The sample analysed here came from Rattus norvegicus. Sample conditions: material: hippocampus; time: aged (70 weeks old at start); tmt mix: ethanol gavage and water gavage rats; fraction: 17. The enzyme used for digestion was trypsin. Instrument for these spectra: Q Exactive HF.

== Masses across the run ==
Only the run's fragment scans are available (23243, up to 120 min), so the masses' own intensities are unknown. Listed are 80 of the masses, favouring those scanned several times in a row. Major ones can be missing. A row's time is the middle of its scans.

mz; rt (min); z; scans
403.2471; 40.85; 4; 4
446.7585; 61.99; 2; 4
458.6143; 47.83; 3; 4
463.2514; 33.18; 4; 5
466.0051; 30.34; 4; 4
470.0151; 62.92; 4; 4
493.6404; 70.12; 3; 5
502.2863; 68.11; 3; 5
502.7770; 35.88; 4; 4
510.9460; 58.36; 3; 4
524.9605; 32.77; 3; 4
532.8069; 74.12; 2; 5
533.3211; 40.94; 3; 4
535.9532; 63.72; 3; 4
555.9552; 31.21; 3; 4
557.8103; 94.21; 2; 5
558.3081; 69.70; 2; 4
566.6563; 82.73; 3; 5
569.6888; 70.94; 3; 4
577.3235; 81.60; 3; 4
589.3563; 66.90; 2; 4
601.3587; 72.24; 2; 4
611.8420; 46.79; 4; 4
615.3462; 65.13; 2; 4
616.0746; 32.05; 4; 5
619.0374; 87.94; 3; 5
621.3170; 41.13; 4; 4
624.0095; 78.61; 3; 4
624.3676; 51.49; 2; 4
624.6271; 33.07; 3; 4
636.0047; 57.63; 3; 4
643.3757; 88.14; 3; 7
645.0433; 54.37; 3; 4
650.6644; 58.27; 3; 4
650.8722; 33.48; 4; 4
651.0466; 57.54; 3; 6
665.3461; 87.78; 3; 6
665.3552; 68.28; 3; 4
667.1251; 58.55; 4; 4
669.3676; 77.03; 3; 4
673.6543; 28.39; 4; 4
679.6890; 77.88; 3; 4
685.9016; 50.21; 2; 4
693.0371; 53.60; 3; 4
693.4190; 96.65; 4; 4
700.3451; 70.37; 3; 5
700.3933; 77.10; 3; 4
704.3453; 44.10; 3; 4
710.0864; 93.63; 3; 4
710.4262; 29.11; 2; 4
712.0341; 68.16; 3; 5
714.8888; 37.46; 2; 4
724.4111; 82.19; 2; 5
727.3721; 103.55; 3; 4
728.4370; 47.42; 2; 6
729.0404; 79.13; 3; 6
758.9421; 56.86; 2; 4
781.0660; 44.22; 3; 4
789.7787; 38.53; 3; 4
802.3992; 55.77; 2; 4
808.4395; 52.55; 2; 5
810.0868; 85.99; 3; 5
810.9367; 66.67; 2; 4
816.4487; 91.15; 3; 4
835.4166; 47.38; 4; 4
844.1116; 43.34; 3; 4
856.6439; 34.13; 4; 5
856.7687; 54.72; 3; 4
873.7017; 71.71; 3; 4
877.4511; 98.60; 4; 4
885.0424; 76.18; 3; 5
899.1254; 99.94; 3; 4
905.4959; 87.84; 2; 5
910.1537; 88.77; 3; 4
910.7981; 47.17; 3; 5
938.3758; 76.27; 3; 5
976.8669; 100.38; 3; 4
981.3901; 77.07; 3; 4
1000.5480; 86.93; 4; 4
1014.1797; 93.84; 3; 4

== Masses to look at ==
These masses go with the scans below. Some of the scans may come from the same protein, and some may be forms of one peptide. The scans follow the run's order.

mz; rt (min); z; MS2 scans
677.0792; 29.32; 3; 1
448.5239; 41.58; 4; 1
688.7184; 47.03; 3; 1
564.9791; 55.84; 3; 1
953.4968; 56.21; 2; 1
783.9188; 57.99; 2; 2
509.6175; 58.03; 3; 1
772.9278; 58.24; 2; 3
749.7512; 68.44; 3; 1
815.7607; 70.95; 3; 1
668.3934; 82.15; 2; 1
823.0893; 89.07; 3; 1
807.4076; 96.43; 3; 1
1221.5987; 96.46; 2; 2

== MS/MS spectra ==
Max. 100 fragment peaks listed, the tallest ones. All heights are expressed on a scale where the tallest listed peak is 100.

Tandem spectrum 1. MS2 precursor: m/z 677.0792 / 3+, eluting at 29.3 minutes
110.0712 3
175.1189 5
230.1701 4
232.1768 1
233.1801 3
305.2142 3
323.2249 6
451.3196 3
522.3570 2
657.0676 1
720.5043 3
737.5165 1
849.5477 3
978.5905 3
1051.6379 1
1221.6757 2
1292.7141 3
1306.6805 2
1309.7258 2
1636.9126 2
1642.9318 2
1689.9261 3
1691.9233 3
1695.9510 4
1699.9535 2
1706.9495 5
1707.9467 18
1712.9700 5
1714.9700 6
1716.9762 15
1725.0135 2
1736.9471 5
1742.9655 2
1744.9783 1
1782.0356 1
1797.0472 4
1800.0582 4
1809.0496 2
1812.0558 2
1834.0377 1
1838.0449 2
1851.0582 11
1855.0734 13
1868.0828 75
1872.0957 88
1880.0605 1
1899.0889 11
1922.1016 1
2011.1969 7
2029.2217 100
Fragment ions:
175.1189: y1
720.5043: y3
849.5477: y4
978.5905: y5
1221.6757: y7
1292.7141: y8
737.5165: b1
1051.6379: b4
1309.7258: b6
2029.2217: parent
305.2142: tag ion
Best hit: [+304.2071]-K[+304.2071]ANEEELK[+304.2071]R, strong

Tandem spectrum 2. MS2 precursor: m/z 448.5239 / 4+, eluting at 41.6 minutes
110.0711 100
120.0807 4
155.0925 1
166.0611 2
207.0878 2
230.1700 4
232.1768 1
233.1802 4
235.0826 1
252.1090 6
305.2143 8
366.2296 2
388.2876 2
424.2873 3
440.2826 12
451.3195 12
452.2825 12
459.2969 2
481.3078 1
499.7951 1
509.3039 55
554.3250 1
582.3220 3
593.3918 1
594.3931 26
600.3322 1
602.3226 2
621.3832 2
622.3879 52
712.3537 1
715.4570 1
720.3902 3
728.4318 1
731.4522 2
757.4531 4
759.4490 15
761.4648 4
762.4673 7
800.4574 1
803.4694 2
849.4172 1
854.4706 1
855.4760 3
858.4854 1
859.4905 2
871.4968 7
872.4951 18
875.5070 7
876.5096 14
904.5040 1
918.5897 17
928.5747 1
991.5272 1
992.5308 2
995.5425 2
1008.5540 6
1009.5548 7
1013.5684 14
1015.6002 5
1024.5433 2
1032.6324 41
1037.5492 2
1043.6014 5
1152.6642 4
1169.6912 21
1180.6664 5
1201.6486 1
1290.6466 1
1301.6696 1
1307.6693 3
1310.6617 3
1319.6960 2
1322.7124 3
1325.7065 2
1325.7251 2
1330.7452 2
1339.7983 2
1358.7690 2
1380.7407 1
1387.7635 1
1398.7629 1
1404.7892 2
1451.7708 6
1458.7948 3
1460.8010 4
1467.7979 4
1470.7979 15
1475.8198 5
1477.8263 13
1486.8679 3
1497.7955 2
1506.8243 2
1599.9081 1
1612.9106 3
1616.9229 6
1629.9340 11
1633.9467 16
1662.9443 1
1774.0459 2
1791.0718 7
Fragment ions: no assignments
Best hit: no peptide assigned

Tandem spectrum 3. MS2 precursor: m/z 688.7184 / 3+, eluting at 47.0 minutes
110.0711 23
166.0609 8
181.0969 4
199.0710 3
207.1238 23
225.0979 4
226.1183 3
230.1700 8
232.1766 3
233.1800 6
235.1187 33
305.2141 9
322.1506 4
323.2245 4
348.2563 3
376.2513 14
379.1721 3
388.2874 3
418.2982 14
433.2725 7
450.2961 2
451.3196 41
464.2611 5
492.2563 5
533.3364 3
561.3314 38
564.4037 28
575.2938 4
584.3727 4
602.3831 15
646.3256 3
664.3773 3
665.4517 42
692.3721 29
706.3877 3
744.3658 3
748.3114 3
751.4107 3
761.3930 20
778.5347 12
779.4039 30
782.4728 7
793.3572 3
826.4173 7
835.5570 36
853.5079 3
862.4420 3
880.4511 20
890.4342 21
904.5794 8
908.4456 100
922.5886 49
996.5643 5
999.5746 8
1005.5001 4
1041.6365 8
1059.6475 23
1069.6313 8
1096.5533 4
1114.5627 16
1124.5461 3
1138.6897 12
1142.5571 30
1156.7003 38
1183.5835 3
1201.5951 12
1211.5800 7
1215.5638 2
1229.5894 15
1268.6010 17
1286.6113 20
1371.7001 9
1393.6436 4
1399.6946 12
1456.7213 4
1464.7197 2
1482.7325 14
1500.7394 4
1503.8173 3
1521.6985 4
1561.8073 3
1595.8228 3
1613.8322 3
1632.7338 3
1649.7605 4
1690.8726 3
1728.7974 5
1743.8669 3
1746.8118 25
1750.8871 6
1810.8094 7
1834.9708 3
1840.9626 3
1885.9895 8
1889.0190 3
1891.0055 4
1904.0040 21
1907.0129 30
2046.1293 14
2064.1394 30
Fragment ions:
451.3196: y1
564.4037: y2
665.4517: y3
778.5347: y4
835.5570: y5
922.5886: y6
1059.6475: y7
1156.7003: y8
1503.8173: y11
376.2513: b1
433.2725: b2
561.3314: b3
692.3721: b4
779.4039: b5
908.4456: b6
1005.5001: b7
1142.5571: b8
1229.5894: b9
1286.6113: b10
1399.6946: b11
1500.7394: b12
1613.8322: b13
904.5794: y6-H2O
1041.6365: y7-H2O
1138.6897: y8-H2O
761.3930: b5-H2O
890.4342: b6-H2O
1124.5461: b8-H2O
1211.5800: b9-H2O
1268.6010: b10-H2O
1482.7325: b12-H2O
1595.8228: b13-H2O
348.2563: a1
533.3364: a3
664.3773: a4
751.4107: a5
880.4511: a6
1114.5627: a8
1201.5951: a9
1371.7001: a11
2064.1394: parent
207.1238: internal PH-CO
225.0979: internal HS
235.1187: internal PH
322.1506: internal PHS
379.1721: internal PHSG
492.2563: internal PHSGL
110.0711: immonium H
305.2141: tag ion
Best hit: [+304.2071]-AGQMSEPHSGLTLK[+304.2071], very strong

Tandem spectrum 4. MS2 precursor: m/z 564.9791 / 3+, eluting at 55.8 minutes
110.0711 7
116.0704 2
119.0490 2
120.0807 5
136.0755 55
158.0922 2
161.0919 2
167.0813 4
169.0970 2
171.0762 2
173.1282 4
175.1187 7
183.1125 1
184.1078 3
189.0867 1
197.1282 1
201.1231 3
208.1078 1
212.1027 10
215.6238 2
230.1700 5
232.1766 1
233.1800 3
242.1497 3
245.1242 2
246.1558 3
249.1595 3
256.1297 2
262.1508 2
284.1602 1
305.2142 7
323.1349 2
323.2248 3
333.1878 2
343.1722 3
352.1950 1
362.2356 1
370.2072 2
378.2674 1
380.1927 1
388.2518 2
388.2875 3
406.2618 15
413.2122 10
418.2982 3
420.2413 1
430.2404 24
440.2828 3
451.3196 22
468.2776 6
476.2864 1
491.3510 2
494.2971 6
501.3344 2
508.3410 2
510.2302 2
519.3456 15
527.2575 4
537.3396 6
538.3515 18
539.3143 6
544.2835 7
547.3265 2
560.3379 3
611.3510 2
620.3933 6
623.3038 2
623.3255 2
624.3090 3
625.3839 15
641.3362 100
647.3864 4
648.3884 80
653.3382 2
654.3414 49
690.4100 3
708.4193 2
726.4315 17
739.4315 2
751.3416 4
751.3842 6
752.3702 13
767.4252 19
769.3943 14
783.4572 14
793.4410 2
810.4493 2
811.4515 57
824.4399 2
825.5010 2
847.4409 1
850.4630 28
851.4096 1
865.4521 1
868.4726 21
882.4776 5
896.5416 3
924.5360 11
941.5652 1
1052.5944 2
Fragment ions:
175.1187: y1
262.1508: y2
333.1878: y3
430.2404: y4
215.6238: y4++
544.2835: y5
641.3362: y6
769.3943: y7
882.4776: y8
406.2618: b1
519.3456: b2
648.3884: b3
811.4515: b4
924.5360: b5
1052.5944: b6
158.0922: y1-NH3
245.1242: y2-NH3
413.2122: y4-NH3
527.2575: y5-NH3
623.3255: y6-H2O
624.3090: y6-NH3
751.3842: y7-H2O
752.3702: y7-NH3
865.4521: y8-NH3
501.3344: b2-H2O
793.4410: b4-H2O
378.2674: a1
491.3510: a2
620.3933: a3
783.4572: a4
896.5416: a5
169.0970: internal PA
184.1078: internal PN-CO
212.1027: internal PN
242.1497: internal LQ
256.1297: internal PAS
380.1927: internal PNPA
136.0755: immonium Y
305.2142: tag ion
Best hit: [+304.2071]-TIEYLQPNPASR, very strong

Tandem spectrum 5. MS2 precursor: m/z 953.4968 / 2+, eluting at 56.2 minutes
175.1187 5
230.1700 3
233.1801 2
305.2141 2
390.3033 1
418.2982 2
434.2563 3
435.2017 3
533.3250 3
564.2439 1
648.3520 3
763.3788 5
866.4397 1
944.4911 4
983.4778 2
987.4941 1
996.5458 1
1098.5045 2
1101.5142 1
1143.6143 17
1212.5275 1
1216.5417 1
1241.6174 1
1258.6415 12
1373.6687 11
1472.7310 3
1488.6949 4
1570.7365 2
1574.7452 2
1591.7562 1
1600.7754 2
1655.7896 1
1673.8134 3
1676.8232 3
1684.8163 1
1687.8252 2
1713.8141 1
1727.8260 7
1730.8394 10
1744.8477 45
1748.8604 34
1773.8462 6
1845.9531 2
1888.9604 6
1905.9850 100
Fragment ions:
175.1187: y1
435.2017: y3
564.2439: y4
996.5458: y5
1143.6143: y6
1258.6415: y7
1373.6687: y8
1488.6949: y9
418.2982: b1
533.3250: b2
648.3520: b3
763.3788: b4
866.4397: b9++
1241.6174: y7-NH3
390.3033: a1
944.4911: parent-H2O++
1905.9850: parent
305.2141: tag ion
Best hit: [+304.2071]-LDDDFK[+304.2071]EMER, very strong

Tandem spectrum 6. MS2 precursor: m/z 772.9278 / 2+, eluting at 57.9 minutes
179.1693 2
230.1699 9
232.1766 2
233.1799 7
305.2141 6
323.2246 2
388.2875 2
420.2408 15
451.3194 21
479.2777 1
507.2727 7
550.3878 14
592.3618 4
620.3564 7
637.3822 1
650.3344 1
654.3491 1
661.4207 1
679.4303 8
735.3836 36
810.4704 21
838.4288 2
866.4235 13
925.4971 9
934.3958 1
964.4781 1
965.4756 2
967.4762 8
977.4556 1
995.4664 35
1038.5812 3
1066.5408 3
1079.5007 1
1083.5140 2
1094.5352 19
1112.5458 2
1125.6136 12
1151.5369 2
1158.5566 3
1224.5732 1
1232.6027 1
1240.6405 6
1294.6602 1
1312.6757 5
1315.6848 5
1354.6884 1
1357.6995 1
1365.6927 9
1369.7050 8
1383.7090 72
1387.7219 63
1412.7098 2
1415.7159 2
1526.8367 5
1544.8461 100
Fragment ions:
451.3194: y1
550.3878: y2
679.4303: y3
810.4704: y4
925.4971: y5
1038.5812: y6
1125.6136: y7
420.2408: b1
507.2727: b2
620.3564: b3
735.3836: b4
866.4235: b5
995.4664: b6
1094.5352: b7
661.4207: y3-H2O
977.4556: b6-H2O
479.2777: a2
592.3618: a3
838.4288: a5
967.4762: a6
1066.5408: a7
1544.8461: parent
305.2141: tag ion
Best hit: [+304.2071]-DSLDMEVK[+304.2071], very strong

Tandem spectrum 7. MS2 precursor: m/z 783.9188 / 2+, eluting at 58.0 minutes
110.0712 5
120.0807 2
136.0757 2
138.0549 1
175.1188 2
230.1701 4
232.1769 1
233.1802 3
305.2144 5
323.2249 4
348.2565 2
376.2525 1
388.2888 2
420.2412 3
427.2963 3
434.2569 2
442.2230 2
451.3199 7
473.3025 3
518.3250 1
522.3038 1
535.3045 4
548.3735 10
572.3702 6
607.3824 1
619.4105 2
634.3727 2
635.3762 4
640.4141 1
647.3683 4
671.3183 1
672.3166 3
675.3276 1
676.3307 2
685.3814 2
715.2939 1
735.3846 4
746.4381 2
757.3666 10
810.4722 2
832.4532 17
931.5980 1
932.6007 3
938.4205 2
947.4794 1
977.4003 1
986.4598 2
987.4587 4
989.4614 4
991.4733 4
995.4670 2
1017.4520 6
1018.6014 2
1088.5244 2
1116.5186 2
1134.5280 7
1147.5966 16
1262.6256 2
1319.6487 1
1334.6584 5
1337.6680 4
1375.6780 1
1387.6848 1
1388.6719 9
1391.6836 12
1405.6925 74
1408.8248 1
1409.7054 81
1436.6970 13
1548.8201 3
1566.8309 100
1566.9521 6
Fragment ions:
451.3199: y1
832.4532: y4
947.4794: y5
1147.5966: y7
420.2412: b1
735.3846: b4
1017.4520: b6
1116.5186: b7
989.4614: a6
1088.5244: a7
1566.8309: parent
305.2144: tag ion
Best hit: [+304.2071]-DSLDMEVK[+304.2071] plus a sodium ion in place of a proton (+21.982 Da), site not determined, weak

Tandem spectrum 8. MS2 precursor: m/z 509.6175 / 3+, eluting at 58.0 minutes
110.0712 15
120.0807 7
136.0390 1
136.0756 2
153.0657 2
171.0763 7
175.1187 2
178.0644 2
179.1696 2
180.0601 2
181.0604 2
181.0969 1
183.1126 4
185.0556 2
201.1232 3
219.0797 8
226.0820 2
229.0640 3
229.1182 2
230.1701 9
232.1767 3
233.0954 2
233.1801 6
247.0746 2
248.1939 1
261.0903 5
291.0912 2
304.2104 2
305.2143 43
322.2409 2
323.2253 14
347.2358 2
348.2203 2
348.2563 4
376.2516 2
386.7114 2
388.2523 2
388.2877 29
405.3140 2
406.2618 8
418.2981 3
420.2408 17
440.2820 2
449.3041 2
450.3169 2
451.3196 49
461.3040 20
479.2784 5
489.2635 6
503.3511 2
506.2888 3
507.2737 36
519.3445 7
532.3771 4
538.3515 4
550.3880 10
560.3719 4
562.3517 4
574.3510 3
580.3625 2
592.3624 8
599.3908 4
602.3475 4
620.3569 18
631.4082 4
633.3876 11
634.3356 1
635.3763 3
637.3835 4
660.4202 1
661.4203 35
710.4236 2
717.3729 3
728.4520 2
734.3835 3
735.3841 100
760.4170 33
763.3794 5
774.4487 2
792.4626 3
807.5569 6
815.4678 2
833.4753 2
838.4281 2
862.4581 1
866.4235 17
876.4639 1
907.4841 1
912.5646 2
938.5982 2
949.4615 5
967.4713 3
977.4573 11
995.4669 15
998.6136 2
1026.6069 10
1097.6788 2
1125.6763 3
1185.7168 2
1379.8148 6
Relative to scan 6, this peptide measures about 18.01 Da lighter. Shared peaks include that scan's b1, b2, b3, b4, b5, y1 and y2. Shifted by that mass: that scan's b6 to 977.4573, y3 to 661.4203, y4 to 792.4626, y5 to 907.4841.
Fragment ions:
451.3196: y1
550.3880: y2
661.4203: y3
792.4626: y4
907.4841: y5
420.2408: b1
507.2737: b2
620.3569: b3
735.3841: b4
866.4235: b5
977.4573: b6
532.3771: y2-H2O
774.4487: y4-H2O
489.2635: b2-H2O
602.3475: b3-H2O
717.3729: b4-H2O
479.2784: a2
592.3624: a3
838.4281: a5
949.4615: a6
183.1126: internal SL-H2O
201.1232: internal SL
219.0797: internal DM-CO
229.1182: internal LD
247.0746: internal DM
305.2143: tag ion
Best hit: [+304.2071]-DSLDME[-18.0106]VK[+304.2071], strong

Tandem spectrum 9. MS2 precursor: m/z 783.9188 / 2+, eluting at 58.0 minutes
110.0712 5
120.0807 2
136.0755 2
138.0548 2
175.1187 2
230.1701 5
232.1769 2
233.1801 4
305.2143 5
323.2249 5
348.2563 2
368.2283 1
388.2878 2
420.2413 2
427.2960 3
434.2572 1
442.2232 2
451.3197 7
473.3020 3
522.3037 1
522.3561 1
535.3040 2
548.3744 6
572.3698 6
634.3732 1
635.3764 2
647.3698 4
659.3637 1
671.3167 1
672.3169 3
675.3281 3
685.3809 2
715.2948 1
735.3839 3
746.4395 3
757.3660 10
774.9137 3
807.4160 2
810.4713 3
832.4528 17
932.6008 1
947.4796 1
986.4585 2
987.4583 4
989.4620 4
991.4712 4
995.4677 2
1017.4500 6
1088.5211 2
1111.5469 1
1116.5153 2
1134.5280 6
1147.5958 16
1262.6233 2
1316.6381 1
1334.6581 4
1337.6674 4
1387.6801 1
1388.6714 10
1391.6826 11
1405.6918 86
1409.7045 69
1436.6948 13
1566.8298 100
Fragment ions:
451.3197: y1
832.4528: y4
947.4796: y5
1147.5958: y7
420.2413: b1
735.3839: b4
1017.4500: b6
1116.5153: b7
1088.5211: a7
774.9137: parent-H2O++
1566.8298: parent
305.2143: tag ion
Best hit: [+304.2071]-DSLDMEVK[+304.2071], carrying a sodium ion in place of a proton (+21.982 Da) at an undetermined site, weak

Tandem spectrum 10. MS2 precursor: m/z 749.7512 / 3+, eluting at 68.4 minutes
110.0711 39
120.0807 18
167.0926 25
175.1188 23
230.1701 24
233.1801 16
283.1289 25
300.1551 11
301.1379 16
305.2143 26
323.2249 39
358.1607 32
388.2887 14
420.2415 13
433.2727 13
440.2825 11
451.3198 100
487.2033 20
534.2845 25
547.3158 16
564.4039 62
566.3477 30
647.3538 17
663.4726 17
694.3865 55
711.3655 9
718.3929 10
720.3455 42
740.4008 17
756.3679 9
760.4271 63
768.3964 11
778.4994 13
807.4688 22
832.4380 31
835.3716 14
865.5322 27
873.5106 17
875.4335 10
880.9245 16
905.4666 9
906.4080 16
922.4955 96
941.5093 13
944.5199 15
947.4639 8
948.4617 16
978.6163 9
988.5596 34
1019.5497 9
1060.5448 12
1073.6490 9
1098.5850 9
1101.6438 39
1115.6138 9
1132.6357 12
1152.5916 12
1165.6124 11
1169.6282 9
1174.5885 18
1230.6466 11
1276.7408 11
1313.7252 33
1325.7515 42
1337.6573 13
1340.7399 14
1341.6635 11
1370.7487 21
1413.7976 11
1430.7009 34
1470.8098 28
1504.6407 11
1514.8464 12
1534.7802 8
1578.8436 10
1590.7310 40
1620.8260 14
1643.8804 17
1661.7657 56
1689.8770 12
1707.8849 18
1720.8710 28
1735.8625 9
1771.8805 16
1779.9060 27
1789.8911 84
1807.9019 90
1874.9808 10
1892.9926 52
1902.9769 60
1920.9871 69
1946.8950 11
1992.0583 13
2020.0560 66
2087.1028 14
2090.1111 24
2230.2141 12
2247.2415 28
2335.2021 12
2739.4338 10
Fragment ions:
451.3198: y1
566.3477: y2
760.4271: y3
873.5106: y4
1115.6138: y6
1325.7515: y8
433.2727: b1
547.3158: b2
694.3865: b3
807.4688: b4
922.4955: b5
1019.5497: b6
1132.6357: b7
1098.5850: y6-NH3
905.4666: b5-NH3
1779.9060: b12-NH3
2247.2415: parent
110.0711: immonium H
120.0807: immonium F
305.2143: tag ion
Best hit: [+304.2071]-QNFIDPLQNLH[+57.0215]DK[+304.2071], moderate

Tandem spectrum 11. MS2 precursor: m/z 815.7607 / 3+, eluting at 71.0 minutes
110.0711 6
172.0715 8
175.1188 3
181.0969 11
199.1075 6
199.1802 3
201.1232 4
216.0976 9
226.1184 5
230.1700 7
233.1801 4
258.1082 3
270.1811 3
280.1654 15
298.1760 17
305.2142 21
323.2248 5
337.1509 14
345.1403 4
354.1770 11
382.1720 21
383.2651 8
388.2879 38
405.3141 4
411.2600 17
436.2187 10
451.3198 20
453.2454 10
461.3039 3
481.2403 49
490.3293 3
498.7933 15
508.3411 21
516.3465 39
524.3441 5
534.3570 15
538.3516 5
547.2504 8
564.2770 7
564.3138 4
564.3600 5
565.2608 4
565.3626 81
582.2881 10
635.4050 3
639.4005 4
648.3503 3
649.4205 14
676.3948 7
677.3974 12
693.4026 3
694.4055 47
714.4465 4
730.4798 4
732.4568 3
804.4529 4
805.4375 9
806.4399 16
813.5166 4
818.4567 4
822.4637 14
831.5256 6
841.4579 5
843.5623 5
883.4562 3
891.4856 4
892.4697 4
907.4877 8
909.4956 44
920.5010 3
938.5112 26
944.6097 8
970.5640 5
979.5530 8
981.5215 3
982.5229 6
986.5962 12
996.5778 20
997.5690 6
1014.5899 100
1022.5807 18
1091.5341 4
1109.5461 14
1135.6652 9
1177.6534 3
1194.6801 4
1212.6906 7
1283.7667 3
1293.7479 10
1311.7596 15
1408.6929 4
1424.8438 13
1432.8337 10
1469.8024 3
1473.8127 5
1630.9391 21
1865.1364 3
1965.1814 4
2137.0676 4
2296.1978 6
Fragment ions:
451.3198: y1
538.3516: y2
639.4005: y3
841.4579: y5
938.5112: y6
564.3138: b3
677.3974: b4
806.4399: b5
907.4877: b6
1109.5461: b8
1408.6929: b11
920.5010: y6-H2O
1091.5341: b8-H2O
305.2142: tag ion
Best hit: [+304.2071]-AMGIETSDIADVPSDTSK[+304.2071], strong

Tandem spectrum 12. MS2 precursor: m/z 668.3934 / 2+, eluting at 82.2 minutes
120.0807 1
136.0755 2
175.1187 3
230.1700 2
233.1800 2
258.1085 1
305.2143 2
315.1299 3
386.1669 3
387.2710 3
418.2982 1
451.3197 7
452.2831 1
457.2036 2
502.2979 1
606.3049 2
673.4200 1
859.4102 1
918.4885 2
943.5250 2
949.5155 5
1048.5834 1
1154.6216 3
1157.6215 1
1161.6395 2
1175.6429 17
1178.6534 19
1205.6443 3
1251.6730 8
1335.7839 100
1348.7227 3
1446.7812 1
Fragment ions:
175.1187: y1
387.2710: y3
502.2979: y4
918.4885: y8
418.2982: b1
949.5155: b6
1048.5834: b7
1335.7839: parent
305.2143: tag ion
Best hit: [+304.2071]-LSSLEDVLR, strong; [+304.2071]-LSETVDLVR, very weak
More than one peptide fits the precursor and some of the fragments.

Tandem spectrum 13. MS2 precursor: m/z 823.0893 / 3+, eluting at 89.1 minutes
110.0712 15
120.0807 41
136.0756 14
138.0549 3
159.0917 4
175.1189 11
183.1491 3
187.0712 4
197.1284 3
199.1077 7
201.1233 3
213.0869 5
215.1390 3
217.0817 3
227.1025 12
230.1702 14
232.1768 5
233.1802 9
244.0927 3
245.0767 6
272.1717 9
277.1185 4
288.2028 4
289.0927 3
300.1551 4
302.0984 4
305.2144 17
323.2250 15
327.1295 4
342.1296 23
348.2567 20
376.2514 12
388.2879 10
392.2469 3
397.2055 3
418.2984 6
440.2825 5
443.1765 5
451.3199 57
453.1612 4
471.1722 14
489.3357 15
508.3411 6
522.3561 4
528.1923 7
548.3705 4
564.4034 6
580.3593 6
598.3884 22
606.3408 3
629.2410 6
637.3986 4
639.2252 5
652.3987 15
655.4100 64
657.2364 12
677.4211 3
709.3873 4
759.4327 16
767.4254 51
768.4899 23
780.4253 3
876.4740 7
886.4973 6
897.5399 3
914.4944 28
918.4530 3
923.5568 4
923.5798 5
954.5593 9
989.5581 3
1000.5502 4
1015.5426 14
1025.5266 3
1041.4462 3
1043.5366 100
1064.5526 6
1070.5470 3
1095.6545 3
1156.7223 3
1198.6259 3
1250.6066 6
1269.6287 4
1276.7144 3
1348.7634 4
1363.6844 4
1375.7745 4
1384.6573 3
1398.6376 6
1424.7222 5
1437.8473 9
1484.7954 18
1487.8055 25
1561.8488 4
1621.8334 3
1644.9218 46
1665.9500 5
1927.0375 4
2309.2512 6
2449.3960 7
Fragment ions:
451.3199: y1
598.3884: y2
655.4100: y3
768.4899: y4
897.5399: y5
954.5593: y6
1198.6259: y8
1424.7222: y10
376.2514: b1
489.3357: b2
652.3987: b3
767.4254: b4
914.4944: b5
1043.5366: b6
1269.6287: b8
1384.6573: b9
637.3986: y3-H2O
1025.5266: b6-H2O
348.2567: a1
886.4973: a5
1015.5426: a6
187.0712: internal EG
199.1077: internal EP-CO
217.0817: internal EN[+0.9840]-CO
227.1025: internal EP
245.0767: internal EN[+0.9840]
277.1185: internal FE
300.1551: internal GEL
302.0984: internal N[+0.9840]EG
342.1296: internal PEN[+0.9840]
471.1722: internal EPEN[+0.9840]
528.1923: internal PEN[+0.9840]EG
657.2364: internal PEN[+0.9840]EGE
120.0807: immonium F
136.0756: immonium Y
305.2144: tag ion
Best hit: [+304.2071]-ALYDFEPEN[+0.9840]EGELGFK[+304.2071], very strong

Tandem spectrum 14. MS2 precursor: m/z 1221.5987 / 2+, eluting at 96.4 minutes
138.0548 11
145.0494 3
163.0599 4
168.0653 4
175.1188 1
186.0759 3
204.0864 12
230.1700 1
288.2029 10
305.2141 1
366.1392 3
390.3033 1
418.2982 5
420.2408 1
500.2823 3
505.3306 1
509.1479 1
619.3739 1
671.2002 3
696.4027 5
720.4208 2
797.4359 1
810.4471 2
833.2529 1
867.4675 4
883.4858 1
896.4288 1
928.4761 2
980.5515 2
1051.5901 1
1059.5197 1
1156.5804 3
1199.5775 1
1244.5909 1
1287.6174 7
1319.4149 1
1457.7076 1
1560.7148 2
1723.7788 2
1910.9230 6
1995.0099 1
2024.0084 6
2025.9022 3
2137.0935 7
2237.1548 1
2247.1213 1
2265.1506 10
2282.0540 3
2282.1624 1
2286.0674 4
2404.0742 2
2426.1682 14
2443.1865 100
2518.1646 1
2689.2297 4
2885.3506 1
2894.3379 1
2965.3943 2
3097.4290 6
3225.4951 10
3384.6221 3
Fragment ions: no assignments
Best hit: no confident match

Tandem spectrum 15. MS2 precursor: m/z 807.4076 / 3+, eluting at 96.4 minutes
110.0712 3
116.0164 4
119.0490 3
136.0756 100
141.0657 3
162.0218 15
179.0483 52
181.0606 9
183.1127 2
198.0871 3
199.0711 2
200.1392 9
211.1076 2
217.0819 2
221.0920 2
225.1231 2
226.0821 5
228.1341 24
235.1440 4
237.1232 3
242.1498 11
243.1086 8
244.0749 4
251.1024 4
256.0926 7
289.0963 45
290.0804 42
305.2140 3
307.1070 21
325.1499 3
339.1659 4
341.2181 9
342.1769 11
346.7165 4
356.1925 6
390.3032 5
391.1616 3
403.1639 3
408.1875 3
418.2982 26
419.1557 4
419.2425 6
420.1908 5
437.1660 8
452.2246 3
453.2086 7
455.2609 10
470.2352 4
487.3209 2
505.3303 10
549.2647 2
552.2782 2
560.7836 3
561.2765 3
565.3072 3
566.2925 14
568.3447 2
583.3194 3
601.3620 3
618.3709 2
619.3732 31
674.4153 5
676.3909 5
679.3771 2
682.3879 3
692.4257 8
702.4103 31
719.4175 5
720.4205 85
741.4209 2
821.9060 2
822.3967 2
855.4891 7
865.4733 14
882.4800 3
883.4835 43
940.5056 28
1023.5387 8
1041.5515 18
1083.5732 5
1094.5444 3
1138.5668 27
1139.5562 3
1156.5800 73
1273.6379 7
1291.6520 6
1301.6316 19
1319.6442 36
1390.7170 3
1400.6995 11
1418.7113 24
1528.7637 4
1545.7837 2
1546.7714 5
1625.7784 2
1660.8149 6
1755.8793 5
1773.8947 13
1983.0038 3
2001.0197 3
Fragment ions:
179.0483: y1
307.1070: y2
420.1908: y3
418.2982: b1
505.3303: b2
619.3732: b3
720.4205: b4
883.4835: b5
940.5056: b6
1041.5515: b7
1156.5800: b8
1319.6442: b9
1418.7113: b10
1546.7714: b11
1660.8149: b12
1773.8947: b13
2001.0197: b15
289.0963: y2-H2O
290.0804: y2-NH3
403.1639: y3-NH3
487.3209: b2-H2O
601.3620: b3-H2O
702.4103: b4-H2O
865.4733: b5-H2O
1023.5387: b7-H2O
1138.5668: b8-H2O
1139.5562: b8-NH3
1301.6316: b9-H2O
1400.6995: b10-H2O
1528.7637: b11-H2O
1755.8793: b13-H2O
1983.0038: b15-H2O
390.3032: a1
692.4257: a4
855.4891: a5
1291.6520: a9
1390.7170: a10
199.0711: internal TD-H2O
200.1392: internal VQ-CO
217.0819: internal TD
221.0920: internal YG
228.1341: internal VQ
242.1498: internal LQ
243.1086: internal QN
341.2181: internal LNL
342.1769: internal VQN
356.1925: internal QNL
437.1660: internal YGTD
455.2609: internal VQNL
470.2352: internal QNLN
136.0756: immonium Y
305.2140: tag ion
Best hit: [+304.2071]-ISNTYGTDYVQNLNLLQC[+57.0215], very strong

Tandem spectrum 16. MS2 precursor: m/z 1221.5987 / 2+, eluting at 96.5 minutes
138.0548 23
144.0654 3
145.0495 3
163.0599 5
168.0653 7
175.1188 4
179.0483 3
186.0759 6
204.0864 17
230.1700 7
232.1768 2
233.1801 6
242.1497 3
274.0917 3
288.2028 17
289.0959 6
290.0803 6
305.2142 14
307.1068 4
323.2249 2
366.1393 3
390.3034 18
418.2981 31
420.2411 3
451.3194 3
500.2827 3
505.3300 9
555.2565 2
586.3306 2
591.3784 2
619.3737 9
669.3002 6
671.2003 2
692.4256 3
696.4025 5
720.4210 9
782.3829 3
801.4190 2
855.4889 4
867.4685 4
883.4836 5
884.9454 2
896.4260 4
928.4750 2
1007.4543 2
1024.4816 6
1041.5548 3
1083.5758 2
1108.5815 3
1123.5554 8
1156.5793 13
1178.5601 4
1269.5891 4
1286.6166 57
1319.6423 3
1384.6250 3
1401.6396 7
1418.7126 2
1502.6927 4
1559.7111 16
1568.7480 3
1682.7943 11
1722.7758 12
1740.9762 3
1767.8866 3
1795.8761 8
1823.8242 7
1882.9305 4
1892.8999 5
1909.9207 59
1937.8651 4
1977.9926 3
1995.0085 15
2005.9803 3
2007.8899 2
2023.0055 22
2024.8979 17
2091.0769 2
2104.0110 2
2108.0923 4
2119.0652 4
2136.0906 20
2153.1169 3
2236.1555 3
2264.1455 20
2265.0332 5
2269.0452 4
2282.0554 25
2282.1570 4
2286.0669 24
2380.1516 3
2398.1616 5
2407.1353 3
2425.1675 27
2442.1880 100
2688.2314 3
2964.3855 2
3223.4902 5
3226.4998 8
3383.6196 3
Fragment ions: no assignments
Best hit: no confident match

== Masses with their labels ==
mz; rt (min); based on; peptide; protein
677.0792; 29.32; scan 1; [+304.2071]-K[+304.2071]ANEEELK[+304.2071]R; Psmd6
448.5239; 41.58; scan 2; unassigned; -
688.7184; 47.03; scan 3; [+304.2071]-AGQMSEPHSGLTLK[+304.2071]; Adgrb3
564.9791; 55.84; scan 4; [+304.2071]-TIEYLQPNPASR; Sh3gl2 (or a close relative)
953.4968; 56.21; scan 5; [+304.2071]-LDDDFK[+304.2071]EMER; Sh3gl2
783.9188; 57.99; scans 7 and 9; [+304.2071]-DSLDMEVK[+304.2071] and a sodium ion in place of a proton (+21.982 Da), position not fixed by the fragments (only a guess); Sh3gl2, if the peptide is right
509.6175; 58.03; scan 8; [+304.2071]-DSLDME[-18.0106]VK[+304.2071]; Sh3gl2
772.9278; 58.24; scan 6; [+304.2071]-DSLDMEVK[+304.2071]; Sh3gl2
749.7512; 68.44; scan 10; [+304.2071]-QNFIDPLQNLH[+57.0215]DK[+304.2071] (uncertain); Sh3gl2, if the peptide is right
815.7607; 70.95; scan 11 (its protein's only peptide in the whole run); [+304.2071]-AMGIETSDIADVPSDTSK[+304.2071]; Plcb4 (rests on one peptide)
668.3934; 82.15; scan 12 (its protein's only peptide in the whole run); [+304.2071]-LSSLEDVLR; Sun1 (rests on one peptide)
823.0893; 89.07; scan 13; [+304.2071]-ALYDFEPEN[+0.9840]EGELGFK[+304.2071]; Sh3gl2
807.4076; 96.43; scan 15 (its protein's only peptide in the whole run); [+304.2071]-ISNTYGTDYVQNLNLLQC[+57.0215]; Mt-nd4l (rests on one peptide)
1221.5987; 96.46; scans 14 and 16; unassigned; -

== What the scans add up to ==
- Scans 4, 5, 6, 8 and 13: 4 peptides of Endophilin-A1 (Sh3gl2, O35179). These scans cover residues 29-38, 54-65, 129-136 and 297-312 of its 352 residues. 1 of the peptides could also come from a close relative. Scans 7, 9 and 10 may belong here too.